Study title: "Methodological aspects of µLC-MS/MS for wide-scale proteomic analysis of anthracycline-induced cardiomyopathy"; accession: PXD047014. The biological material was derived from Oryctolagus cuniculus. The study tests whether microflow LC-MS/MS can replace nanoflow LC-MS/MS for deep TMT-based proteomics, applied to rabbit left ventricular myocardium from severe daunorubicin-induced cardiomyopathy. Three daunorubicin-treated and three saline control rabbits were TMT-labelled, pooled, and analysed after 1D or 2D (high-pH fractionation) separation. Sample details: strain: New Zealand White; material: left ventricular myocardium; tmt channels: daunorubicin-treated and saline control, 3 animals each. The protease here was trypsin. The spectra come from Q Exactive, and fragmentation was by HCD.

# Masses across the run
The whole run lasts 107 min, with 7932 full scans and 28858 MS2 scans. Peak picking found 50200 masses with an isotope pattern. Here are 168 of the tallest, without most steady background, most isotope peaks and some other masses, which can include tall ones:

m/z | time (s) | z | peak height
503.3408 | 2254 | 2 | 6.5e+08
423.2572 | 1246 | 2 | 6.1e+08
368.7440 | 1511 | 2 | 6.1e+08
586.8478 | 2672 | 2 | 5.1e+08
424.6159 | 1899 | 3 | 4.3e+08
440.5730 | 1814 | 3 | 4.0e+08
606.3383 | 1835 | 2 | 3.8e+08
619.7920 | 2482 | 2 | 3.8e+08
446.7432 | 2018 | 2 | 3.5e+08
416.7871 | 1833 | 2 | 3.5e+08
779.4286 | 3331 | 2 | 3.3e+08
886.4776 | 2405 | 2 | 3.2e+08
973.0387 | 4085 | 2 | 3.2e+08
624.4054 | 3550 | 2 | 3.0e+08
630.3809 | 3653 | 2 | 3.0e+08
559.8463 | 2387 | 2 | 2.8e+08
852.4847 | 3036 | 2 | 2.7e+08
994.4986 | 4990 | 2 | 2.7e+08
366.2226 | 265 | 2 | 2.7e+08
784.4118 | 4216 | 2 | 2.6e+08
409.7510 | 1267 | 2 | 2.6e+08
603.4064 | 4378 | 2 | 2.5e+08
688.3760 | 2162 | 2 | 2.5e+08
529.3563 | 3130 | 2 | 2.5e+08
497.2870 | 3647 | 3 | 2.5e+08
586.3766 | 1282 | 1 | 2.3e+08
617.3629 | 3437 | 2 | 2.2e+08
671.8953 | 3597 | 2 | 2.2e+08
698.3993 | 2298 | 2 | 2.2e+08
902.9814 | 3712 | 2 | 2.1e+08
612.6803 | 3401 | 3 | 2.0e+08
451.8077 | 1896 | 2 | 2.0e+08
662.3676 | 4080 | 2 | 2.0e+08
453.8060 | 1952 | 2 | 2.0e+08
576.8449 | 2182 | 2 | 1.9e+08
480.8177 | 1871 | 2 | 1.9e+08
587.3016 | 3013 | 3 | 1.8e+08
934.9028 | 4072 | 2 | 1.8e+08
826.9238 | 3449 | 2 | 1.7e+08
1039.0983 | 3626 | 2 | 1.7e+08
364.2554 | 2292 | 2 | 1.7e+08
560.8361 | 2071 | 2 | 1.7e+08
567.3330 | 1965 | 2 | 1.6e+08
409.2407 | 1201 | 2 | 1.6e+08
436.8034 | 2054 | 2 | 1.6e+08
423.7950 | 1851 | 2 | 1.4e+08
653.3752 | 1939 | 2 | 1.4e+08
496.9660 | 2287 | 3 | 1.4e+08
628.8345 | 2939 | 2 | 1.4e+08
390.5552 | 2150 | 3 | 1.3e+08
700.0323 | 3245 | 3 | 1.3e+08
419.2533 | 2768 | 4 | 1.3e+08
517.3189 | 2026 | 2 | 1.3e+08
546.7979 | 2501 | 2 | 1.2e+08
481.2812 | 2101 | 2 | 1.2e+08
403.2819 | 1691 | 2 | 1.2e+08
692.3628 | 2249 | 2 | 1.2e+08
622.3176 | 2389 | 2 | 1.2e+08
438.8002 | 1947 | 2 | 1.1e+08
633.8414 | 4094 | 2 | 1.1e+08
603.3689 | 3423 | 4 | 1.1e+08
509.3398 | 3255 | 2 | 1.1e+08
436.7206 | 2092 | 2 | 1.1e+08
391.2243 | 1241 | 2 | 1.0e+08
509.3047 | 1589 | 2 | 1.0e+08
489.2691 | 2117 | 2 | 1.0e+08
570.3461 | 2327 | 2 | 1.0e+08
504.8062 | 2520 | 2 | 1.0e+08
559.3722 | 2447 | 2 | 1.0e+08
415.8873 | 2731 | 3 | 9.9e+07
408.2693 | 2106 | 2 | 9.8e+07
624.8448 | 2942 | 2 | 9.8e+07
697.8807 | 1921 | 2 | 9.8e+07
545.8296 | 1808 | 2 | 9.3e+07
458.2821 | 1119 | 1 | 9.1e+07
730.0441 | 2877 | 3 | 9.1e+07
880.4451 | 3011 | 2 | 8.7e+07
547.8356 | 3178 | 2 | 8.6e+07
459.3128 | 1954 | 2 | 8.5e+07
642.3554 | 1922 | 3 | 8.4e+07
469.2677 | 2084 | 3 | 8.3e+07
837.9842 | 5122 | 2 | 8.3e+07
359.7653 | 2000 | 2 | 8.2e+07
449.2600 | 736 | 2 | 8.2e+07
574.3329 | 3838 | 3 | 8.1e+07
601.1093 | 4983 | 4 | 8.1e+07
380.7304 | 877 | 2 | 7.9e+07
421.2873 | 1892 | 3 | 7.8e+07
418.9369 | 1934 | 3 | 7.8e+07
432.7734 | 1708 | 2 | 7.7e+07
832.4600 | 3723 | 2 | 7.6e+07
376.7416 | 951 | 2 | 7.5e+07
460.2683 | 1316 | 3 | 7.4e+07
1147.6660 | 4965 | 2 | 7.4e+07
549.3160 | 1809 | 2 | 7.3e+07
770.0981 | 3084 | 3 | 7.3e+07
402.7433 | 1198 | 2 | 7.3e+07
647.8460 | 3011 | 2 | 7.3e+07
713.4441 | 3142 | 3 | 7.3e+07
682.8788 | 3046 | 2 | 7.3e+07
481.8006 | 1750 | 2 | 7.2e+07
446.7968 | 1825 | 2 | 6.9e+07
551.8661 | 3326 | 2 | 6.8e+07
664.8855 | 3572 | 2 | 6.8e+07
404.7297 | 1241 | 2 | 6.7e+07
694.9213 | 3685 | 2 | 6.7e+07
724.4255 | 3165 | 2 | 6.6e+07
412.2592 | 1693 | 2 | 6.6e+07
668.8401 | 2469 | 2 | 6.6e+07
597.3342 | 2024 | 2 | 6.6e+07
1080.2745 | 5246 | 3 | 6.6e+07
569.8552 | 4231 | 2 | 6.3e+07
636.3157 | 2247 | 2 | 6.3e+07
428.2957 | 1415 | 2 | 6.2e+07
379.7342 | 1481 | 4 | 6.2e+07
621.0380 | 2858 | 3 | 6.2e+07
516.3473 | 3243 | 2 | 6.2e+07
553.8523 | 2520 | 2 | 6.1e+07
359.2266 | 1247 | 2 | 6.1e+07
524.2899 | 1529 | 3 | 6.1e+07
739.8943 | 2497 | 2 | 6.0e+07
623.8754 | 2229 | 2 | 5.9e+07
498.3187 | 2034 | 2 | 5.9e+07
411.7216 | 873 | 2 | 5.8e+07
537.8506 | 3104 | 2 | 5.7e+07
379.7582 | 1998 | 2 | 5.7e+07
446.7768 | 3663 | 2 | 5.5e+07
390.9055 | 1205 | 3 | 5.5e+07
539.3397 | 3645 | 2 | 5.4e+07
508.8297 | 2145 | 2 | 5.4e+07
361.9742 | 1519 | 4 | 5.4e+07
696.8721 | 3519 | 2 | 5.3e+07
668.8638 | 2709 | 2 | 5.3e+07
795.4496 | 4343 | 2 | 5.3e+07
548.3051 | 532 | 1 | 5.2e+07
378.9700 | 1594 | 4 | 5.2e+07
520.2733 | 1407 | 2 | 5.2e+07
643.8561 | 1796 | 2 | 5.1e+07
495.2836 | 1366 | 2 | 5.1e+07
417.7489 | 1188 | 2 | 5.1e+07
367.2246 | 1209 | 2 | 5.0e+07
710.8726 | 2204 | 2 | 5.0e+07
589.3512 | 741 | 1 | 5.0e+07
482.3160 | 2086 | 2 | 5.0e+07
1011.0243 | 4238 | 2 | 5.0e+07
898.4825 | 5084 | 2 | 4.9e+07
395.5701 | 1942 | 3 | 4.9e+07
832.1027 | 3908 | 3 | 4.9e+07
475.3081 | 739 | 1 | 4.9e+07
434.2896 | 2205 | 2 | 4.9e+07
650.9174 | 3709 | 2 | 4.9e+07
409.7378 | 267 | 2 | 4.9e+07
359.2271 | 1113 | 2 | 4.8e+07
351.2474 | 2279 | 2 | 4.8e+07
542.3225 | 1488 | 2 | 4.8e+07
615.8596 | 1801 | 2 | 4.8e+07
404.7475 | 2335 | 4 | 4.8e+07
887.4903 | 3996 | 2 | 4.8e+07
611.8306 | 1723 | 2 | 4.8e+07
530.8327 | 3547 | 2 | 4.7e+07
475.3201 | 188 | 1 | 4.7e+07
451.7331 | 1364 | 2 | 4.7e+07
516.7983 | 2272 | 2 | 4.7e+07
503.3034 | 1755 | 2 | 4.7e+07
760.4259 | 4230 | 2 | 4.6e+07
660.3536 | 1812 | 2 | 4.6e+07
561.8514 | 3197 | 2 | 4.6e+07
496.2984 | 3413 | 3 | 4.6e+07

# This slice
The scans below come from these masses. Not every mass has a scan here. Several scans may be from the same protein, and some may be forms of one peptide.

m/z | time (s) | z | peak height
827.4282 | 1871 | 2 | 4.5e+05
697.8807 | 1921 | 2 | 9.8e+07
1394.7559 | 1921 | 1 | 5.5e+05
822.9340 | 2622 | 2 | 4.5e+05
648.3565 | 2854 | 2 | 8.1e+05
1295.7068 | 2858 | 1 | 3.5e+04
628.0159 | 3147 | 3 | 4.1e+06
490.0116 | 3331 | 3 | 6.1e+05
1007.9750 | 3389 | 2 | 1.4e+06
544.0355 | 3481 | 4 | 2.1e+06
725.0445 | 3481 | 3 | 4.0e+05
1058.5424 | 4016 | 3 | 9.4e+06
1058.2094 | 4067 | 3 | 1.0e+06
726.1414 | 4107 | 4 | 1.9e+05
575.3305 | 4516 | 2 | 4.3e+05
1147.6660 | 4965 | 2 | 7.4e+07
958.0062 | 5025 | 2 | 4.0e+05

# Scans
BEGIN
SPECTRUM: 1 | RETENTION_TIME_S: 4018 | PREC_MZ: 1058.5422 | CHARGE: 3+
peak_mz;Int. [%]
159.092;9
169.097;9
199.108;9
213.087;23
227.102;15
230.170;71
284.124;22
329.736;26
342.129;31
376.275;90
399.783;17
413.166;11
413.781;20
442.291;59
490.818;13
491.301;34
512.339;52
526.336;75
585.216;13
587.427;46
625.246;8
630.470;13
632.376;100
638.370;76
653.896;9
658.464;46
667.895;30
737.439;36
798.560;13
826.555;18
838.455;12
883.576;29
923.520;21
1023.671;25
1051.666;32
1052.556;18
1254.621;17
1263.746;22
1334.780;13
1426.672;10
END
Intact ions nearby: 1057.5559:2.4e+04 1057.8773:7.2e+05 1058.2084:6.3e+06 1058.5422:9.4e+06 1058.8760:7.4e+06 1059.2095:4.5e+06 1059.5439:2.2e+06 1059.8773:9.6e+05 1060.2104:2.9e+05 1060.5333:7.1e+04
Putative IDs: {"(tmt)-K(tmt)APAGPAPDAPEDAGDSDEWVFDK(tmt) picked at isotope +1": "99%"}
From: Myosin-binding protein C, cardiac-type (MYBPC3, A0A5F9C885)
Labelled peaks: 159.092 imm W; 169.097 int. AP; 199.108 int. PE-CO; 213.087 int. PD; 227.102 int. PE; 230.170 intact tag; 284.124 int. APD; 329.736 b2^2; 342.129 int. PED; 376.275 y1; 413.166 int. DAPE; 413.781 b4^2; 442.291 b5^2; 490.818 b6^2; 491.301 y2; 526.336 b7^2; 585.216 int. PEDAGD; 587.427 b1; 625.246 int. PDAPED; 630.470 a2; 632.376 b9^2; 638.370 y3; 658.464 b2; 667.895 b10^2; 737.439 y4; 798.560 a4; 826.555 b4; 838.455 b13^2; 883.576 b5; 923.520 y5; 1023.671 a7; 1051.666 b7; 1052.556 y6; 1254.621 y8; 1263.746 b9; 1334.780 b10; 1426.672 y10

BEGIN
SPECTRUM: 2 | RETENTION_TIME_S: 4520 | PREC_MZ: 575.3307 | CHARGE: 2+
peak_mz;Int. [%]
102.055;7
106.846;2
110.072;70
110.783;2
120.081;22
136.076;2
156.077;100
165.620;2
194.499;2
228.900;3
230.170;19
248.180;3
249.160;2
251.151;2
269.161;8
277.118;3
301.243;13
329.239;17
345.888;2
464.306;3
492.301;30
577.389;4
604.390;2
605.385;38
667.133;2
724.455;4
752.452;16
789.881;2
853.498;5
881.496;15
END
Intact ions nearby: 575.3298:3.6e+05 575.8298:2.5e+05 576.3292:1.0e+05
Putative IDs: {"(tmt)-VYLFELH": "99%"}
From: Myosin-binding protein C, cardiac-type (MYBPC3, A0A5F9C885)
Labelled peaks: 102.055 imm E; 110.072 imm H; 120.081 imm F; 136.076 imm Y; 156.077 y1; 230.170 intact tag; 251.151 y2-H2O; 269.161 y2; 277.118 int. FE; 301.243 a1; 329.239 b1; 464.306 a2; 492.301 b2; 577.389 a3; 605.385 b3; 724.455 a4; 752.452 b4; 853.498 a5; 881.496 b5

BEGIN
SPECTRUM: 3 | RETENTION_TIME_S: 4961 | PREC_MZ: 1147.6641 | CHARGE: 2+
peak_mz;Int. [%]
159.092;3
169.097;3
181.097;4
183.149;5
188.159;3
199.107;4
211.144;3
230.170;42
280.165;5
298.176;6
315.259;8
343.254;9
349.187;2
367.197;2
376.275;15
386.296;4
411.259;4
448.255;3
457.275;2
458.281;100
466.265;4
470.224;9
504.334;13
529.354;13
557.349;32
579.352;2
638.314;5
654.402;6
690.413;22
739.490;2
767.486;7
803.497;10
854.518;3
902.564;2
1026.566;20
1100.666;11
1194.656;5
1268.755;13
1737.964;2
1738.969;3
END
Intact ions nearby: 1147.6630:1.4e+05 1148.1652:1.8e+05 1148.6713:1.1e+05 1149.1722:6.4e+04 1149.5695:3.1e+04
Putative IDs: {"(tmt)-LDVPISGDPAPTVIWQK(tmt)": "99%"}
From: Myosin-binding protein C, cardiac-type (MYBPC3, A0A5F9C885)
Labelled peaks: 159.092 imm W; 169.097 int. PA; 181.097 int. PT-H2O; 183.149 int. PI-CO; 199.107 int. PT; 211.144 int. PI; 230.170 intact tag; 280.165 int. PIS-H2O; 298.176 int. PIS; 315.259 a1; 343.254 b1; 367.197 int. PAPT; 376.275 y1; 411.259 int. PTVI; 458.281 b2; 466.265 int. PAPTV; 470.224 int. PISGD; 504.334 y2; 529.354 a3; 557.349 b3; 579.352 int. PAPTVI; 654.402 b4; 690.413 y3; 739.490 a5; 767.486 b5; 803.497 y4; 854.518 b6; 902.564 y5; 1026.566 b8; 1100.666 y7; 1194.656 b10; 1268.755 y9; 1737.964 y14; 1738.969 y14+i

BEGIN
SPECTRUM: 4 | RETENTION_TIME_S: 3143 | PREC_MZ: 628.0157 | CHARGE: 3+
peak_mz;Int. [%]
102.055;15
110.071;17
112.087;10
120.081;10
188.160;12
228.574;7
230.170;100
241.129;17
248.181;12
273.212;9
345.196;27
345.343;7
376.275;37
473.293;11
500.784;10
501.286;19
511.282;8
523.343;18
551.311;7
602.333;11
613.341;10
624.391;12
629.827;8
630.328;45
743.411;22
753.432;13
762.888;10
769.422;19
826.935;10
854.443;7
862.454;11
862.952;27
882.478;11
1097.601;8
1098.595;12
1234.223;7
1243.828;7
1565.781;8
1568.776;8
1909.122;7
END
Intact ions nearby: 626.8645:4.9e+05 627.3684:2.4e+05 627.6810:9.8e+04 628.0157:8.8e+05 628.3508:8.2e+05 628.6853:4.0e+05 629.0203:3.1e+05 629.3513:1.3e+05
Putative IDs: {"(tmt)-DGVELTREETFK(tmt)": "99%"}
From: Myosin-binding protein C, cardiac-type (MYBPC3, A0A5F9C885)
Labelled peaks: 102.055 imm E; 112.087 imm R-NH3; 120.081 imm F; 230.170 intact tag; 345.196 b1; 376.275 y1; 473.293 a3; 500.784 b7^2; 501.286 b3; 511.282 y6-NH3^2; 523.343 y2; 602.333 a4; 624.391 y3; 629.827 b9^2; 630.328 b4; 743.411 b5; 753.432 y4; 769.422 y11^2; 882.478 y5

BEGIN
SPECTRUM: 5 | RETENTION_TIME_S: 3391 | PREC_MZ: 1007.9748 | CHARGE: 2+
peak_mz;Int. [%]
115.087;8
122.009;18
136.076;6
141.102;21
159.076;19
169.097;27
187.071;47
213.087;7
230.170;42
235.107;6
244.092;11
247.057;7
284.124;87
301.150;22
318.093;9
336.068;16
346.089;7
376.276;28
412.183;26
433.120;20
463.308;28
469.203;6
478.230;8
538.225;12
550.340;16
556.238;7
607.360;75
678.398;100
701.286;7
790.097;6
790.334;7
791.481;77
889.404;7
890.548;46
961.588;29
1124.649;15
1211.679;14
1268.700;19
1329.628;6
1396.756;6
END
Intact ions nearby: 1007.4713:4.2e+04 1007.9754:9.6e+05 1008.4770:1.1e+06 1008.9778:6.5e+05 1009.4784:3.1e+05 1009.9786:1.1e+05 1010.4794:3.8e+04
Putative IDs: {"DAC(mmts)PADQGSYAVIAGSSK(tmt)": "99%"}
From: Myosin-binding protein C, cardiac-type (MYBPC3, A0A5F9C885)
Labelled peaks: 136.076 imm Y; 141.102 int. PA-CO; 159.076 a2; 169.097 int. PA; 187.071 b2; 230.170 intact tag; 235.107 int. YA; 244.092 int. DQ; 247.057 int. C(mmts)P; 284.124 int. PAD; 318.093 int. AC(mmts)P; 336.068 b3; 376.276 y1; 412.183 int. PADQ; 433.120 b4; 463.308 y2; 469.203 int. PADQG; 550.340 y3; 556.238 int. PADQGS; 607.360 y4; 678.398 y5; 791.481 y6; 890.548 y7; 961.588 y8; 1124.649 y9; 1211.679 y10; 1268.700 y11; 1396.756 y12

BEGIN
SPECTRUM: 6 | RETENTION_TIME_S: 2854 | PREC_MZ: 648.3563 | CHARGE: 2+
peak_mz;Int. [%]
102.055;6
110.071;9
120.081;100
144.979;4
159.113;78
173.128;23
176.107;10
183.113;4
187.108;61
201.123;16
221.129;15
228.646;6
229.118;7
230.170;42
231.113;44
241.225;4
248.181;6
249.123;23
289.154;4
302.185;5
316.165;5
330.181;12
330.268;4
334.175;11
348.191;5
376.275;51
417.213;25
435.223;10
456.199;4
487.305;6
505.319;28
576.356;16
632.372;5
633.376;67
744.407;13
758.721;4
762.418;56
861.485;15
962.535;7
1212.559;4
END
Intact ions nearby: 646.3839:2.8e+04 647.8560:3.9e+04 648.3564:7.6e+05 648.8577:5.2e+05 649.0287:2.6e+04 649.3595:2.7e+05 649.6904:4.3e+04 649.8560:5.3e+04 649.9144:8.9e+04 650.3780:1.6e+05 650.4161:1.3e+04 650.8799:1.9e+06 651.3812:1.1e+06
Putative IDs: {"SVFTVEGAEK(tmt)": "99%"}
From: Myosin-binding protein C, cardiac-type (MYBPC3, A0A5F9C885)
Labelled peaks: 102.055 imm E; 120.081 imm F; 159.113 a2; 173.128 int. TV-CO; 183.113 int. TV-H2O; 187.108 b2; 201.123 int. TV; 221.129 int. FT-CO; 229.118 int. VE; 230.170 intact tag; 231.113 int. FT-H2O; 249.123 int. FT; 316.165 b3-H2O; 330.181 int. VFT-H2O; 334.175 b3; 348.191 int. VFT; 376.275 y1; 417.213 b4-H2O; 435.223 b4; 487.305 y2-H2O; 505.319 y2; 576.356 y3; 633.376 y4; 744.407 y5-H2O; 762.418 y5; 861.485 y6; 962.535 y7

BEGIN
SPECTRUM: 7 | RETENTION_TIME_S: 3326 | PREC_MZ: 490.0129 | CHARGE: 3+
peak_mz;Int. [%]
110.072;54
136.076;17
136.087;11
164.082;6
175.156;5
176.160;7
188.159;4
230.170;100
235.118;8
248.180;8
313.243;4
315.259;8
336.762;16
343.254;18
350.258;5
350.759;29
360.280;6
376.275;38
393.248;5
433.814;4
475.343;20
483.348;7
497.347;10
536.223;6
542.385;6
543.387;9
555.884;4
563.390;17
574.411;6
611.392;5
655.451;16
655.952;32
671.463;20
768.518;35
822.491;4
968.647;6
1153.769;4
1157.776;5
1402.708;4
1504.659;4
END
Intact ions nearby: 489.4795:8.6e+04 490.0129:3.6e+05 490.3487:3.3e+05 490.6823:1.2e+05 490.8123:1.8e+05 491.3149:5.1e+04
Putative IDs: {"(tmt)-LK(tmt)PPVVK(tmt)": "99%"}
From: Myosin-binding protein C, cardiac-type (MYBPC3, A0A5F9C885)
Labelled peaks: 230.170 intact tag; 315.259 a1; 343.254 b1; 350.759 b2^2; 376.275 y1; 393.248 int. PPVV; 475.343 y2; 497.347 b5^2; 563.390 y6^2; 574.411 y3; 671.463 y4; 768.518 y5

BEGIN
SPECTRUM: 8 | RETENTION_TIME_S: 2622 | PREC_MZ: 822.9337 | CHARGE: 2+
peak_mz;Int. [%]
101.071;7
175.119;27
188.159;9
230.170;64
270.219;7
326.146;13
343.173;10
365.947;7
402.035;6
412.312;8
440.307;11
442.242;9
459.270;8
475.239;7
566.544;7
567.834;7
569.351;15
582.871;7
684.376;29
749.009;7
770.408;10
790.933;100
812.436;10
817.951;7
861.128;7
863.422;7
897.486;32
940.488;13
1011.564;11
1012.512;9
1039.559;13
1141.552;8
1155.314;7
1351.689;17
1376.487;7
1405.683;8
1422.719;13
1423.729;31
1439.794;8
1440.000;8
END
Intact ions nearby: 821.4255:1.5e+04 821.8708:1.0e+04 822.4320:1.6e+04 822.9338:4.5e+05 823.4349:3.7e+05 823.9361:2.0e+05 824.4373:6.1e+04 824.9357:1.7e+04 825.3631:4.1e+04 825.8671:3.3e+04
Putative IDs: {"(tmt)-PLEDQQVM(ox)VGQR": "99%"}
From: Myosin-binding protein C, cardiac-type (MYBPC3, A0A5F9C885)
Labelled peaks: 101.071 imm Q; 175.119 y1; 230.170 intact tag; 343.173 y3-NH3; 412.312 a2; 440.307 b2; 442.242 y4-NH3; 459.270 y4; 569.351 b3; 684.376 b4; 790.933 p-CH4SO^2; 812.436 b5; 897.486 y8-CH4SO; 940.488 b6; 1011.564 a7; 1012.512 y9-CH4SO; 1039.559 b7

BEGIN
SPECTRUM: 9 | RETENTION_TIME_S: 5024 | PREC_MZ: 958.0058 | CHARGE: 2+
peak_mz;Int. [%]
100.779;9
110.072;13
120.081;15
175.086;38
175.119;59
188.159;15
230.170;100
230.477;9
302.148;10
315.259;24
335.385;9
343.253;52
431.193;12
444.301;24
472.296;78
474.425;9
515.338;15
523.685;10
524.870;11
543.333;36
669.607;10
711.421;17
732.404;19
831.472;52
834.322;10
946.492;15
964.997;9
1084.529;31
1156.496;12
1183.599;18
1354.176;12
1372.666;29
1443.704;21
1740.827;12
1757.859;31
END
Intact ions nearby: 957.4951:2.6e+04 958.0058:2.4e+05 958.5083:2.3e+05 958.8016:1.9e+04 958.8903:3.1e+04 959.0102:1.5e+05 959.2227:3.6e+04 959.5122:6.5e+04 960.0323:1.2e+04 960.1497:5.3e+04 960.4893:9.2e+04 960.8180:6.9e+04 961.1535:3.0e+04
Putative IDs: {"(tmt)-LEAPAEEDVW(ox)EILR": "70%", "another sequence or form": "30%"}
From: Myosin-binding protein C, cardiac-type (MYBPC3, A0A5F9C885), if the peptide is right
Labelled peaks: 175.119 y1; 230.170 intact tag; 302.148 int. VW(ox); 315.259 a1; 343.253 b1; 431.193 int. VW(ox)E; 444.301 a2; 472.296 b2; 515.338 a3; 543.333 b3; 711.421 b5; 732.404 y5; 831.472 y6; 946.492 y7; 1084.529 b8; 1183.599 b9; 1372.666 y11; 1443.704 y12

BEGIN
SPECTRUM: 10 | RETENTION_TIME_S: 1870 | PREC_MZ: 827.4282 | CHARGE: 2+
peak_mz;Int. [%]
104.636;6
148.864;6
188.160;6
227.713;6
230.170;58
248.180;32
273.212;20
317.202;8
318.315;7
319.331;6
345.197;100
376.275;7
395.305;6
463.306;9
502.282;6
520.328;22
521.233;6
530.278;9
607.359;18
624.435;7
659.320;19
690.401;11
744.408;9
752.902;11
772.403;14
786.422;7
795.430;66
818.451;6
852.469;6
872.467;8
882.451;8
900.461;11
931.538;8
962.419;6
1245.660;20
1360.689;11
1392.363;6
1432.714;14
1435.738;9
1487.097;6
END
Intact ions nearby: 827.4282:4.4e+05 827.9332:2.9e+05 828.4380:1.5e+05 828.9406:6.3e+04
Putative IDs: {"(tmt)-N(deam)GQEIQM(ox)SGSK(tmt)": "99%"}
From: Myosin-binding protein C, cardiac-type (MYBPC3, A0A5F9C885)
Labelled peaks: 230.170 intact tag; 317.202 a1; 345.197 b1; 376.275 y1; 463.306 y2; 502.282 a3; 520.328 y3; 530.278 b3; 607.359 y4; 659.320 b4; 690.401 y5-CH4SO; 744.408 a5; 772.403 b5; 795.430 p-CH4SO^2; 818.451 y6-CH4SO; 872.467 a6; 882.451 y6; 900.461 b6; 931.538 y7-CH4SO; 1245.660 y10-CH4SO

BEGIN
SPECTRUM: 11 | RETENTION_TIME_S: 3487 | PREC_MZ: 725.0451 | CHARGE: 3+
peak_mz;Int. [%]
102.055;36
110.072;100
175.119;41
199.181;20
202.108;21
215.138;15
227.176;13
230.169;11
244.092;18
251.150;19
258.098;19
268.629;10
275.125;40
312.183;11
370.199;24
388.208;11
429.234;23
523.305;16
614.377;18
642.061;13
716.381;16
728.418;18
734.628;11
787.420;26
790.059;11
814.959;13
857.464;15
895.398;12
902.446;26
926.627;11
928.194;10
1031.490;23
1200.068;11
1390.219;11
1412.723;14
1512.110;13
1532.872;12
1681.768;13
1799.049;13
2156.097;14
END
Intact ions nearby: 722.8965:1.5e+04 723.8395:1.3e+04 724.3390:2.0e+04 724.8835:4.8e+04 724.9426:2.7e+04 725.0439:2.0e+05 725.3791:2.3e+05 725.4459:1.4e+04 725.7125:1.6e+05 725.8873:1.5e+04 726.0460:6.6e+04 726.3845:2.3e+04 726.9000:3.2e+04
Putative IDs: {"HHLIINEATLEDAGHYALR": "99%"}
From: Myosin-binding protein C, cardiac-type (MYBPC3, A0A5F9C885)
Labelled peaks: 102.055 imm E; 110.072 imm H; 175.119 y1; 199.181 int. LI-CO; 215.138 int. TL; 227.176 int. LI; 244.092 int. NE; 251.150 b4^2; 275.125 b2; 370.199 b3-H2O; 388.208 b3; 429.234 b7^2; 614.377 b5; 716.381 y6; 728.418 b6; 787.420 y7; 857.464 b7; 902.446 y8; 1031.490 y9

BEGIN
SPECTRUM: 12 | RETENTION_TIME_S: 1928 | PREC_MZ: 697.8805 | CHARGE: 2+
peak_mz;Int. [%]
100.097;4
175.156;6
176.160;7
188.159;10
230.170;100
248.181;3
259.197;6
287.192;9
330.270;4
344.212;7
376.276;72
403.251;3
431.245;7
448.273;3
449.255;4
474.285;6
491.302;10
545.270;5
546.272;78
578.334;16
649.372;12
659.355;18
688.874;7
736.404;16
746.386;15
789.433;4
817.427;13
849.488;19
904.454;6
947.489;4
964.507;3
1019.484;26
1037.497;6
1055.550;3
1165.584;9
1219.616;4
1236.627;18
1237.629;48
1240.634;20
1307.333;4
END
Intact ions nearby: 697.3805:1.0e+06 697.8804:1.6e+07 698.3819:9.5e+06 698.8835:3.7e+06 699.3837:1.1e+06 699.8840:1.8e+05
Putative IDs: {"(tmt)-GGSDLSASDK(tmt)": "99%"}
From: Myosin-binding protein C, cardiac-type (MYBPC3, A0A5F9C885)
Labelled peaks: 230.170 intact tag; 259.197 a1; 287.192 b1; 344.212 b2; 376.276 y1; 403.251 a3; 431.245 b3; 491.302 y2; 546.272 b4; 578.334 y3; 649.372 y4; 659.355 b5; 688.874 p-H2O^2; 736.404 y5; 746.386 b6; 789.433 a7; 817.427 b7; 849.488 y6; 904.454 b8; 947.489 y7-NH3; 964.507 y7; 1019.484 b9

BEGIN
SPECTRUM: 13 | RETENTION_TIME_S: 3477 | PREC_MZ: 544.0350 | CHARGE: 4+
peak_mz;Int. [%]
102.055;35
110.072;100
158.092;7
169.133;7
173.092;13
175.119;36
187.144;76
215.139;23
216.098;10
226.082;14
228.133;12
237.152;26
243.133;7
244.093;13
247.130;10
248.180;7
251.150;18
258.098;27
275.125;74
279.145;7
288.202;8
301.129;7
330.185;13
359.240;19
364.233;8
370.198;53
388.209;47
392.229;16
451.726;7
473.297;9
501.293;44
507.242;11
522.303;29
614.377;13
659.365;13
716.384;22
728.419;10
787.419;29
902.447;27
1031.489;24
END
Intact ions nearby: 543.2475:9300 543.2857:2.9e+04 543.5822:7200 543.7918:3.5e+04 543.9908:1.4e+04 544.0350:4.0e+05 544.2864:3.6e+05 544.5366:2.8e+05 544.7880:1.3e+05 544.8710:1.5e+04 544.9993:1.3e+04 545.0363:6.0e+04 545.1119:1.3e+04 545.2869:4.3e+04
Same neutral mass as scan 11, in a different charge state and at about the same time. The peaks in common include scan 11's b4^2, b5, b6, y1, y6, y7, y8 and y9.
Putative IDs: {"HHLIINEATLEDAGHYALR": "99%"}
From: Myosin-binding protein C, cardiac-type (MYBPC3, A0A5F9C885)
Labelled peaks: 102.055 imm E; 110.072 imm H; 158.092 y1-NH3; 173.092 int. AT; 175.119 y1; 187.144 int. TL-CO; 215.139 int. TL; 216.098 int. NE-CO; 226.082 int. NE-H2O; 228.133 int. IN; 243.133 int. LE; 244.093 int. NE; 247.130 a2; 251.150 b4^2; 275.125 b2; 288.202 y2; 301.129 int. HY; 330.185 y5^2; 359.240 y3; 364.233 int. HLI; 370.198 b3-H2O; 388.209 b3; 451.726 y8^2; 473.297 a4; 501.293 b4; 507.242 y9-H2O^2; 522.303 y4; 614.377 b5; 659.365 y5; 716.384 y6; 728.419 b6; 787.419 y7; 902.447 y8; 1031.489 y9

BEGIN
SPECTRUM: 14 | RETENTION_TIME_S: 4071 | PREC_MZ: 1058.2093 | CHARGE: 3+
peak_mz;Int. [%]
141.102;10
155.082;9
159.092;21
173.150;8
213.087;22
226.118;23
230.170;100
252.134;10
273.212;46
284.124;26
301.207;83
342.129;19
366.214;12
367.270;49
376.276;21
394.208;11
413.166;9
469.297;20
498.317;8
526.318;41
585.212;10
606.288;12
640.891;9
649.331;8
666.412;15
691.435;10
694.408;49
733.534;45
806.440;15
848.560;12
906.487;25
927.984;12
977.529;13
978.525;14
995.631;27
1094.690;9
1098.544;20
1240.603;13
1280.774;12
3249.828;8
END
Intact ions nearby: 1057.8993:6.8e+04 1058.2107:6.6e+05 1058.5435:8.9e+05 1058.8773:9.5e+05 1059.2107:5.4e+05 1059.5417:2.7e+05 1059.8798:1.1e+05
Putative IDs: {"(tmt)-APAGPAPDAPEDAGDSDEWVFDK(tmt)K(tmt)": "99%"}
From: Myosin-binding protein C, cardiac-type (MYBPC3, A0A5F9C885)
Labelled peaks: 155.082 int. GP; 159.092 imm W; 213.087 int. PD; 226.118 int. PAG; 230.170 intact tag; 273.212 a1; 284.124 int. APD; 301.207 b1; 342.129 int. PED; 367.270 y2^2; 376.276 y1; 394.208 int. PAGPA; 413.166 int. DAPE; 469.297 b3; 498.317 y4^2; 526.318 b4; 585.212 int. PEDAGD; 640.891 y6^2; 666.412 a6; 694.408 b6; 733.534 y2; 806.440 y9^2; 848.560 y3; 906.487 b8; 927.984 y12^2; 977.529 b9; 978.525 b9+i; 995.631 y4; 1094.690 y5; 1098.544 y15^2; 1280.774 y6

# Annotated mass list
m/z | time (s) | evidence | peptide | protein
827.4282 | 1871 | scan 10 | (tmt)-N(deam)GQEIQM(ox)SGSK(tmt) | MYBPC3
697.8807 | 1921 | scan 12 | (tmt)-GGSDLSASDK(tmt) | MYBPC3
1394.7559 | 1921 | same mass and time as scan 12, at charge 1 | (tmt)-GGSDLSASDK(tmt) | MYBPC3
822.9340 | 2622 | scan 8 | (tmt)-PLEDQQVM(ox)VGQR | MYBPC3
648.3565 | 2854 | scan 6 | SVFTVEGAEK(tmt) | MYBPC3
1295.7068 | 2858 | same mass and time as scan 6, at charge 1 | SVFTVEGAEK(tmt) | MYBPC3
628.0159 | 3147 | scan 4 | (tmt)-DGVELTREETFK(tmt) | MYBPC3
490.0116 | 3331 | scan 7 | (tmt)-LK(tmt)PPVVK(tmt) | MYBPC3
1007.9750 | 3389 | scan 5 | DAC(mmts)PADQGSYAVIAGSSK(tmt) | MYBPC3
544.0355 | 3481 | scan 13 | HHLIINEATLEDAGHYALR | MYBPC3
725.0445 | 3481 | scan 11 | HHLIINEATLEDAGHYALR | MYBPC3
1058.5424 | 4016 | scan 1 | (tmt)-K(tmt)APAGPAPDAPEDAGDSDEWVFDK(tmt) picked at isotope +1 | MYBPC3
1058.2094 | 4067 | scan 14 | (tmt)-APAGPAPDAPEDAGDSDEWVFDK(tmt)K(tmt) | MYBPC3
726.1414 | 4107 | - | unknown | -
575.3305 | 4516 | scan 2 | (tmt)-VYLFELH | MYBPC3
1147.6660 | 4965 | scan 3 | (tmt)-LDVPISGDPAPTVIWQK(tmt) | MYBPC3
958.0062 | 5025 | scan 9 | (tmt)-LEAPAEEDVW(ox)EILR (uncertain) | MYBPC3, if the peptide is right

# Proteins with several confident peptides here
- Scans 1, 2, 3, 4, 5, 6, 7, 8, 10, 11, 12, 13 and 14: 12 peptides of Myosin-binding protein C, cardiac-type (MYBPC3, A0A5F9C885). These scans cover residues 45-54, 70-87, 185-191, 220-226, 400-410, 460-471, 490-501, 511-529, 646-662, 669-693 and 711-720 of its 1250 residues. Scan 9 may belong here too.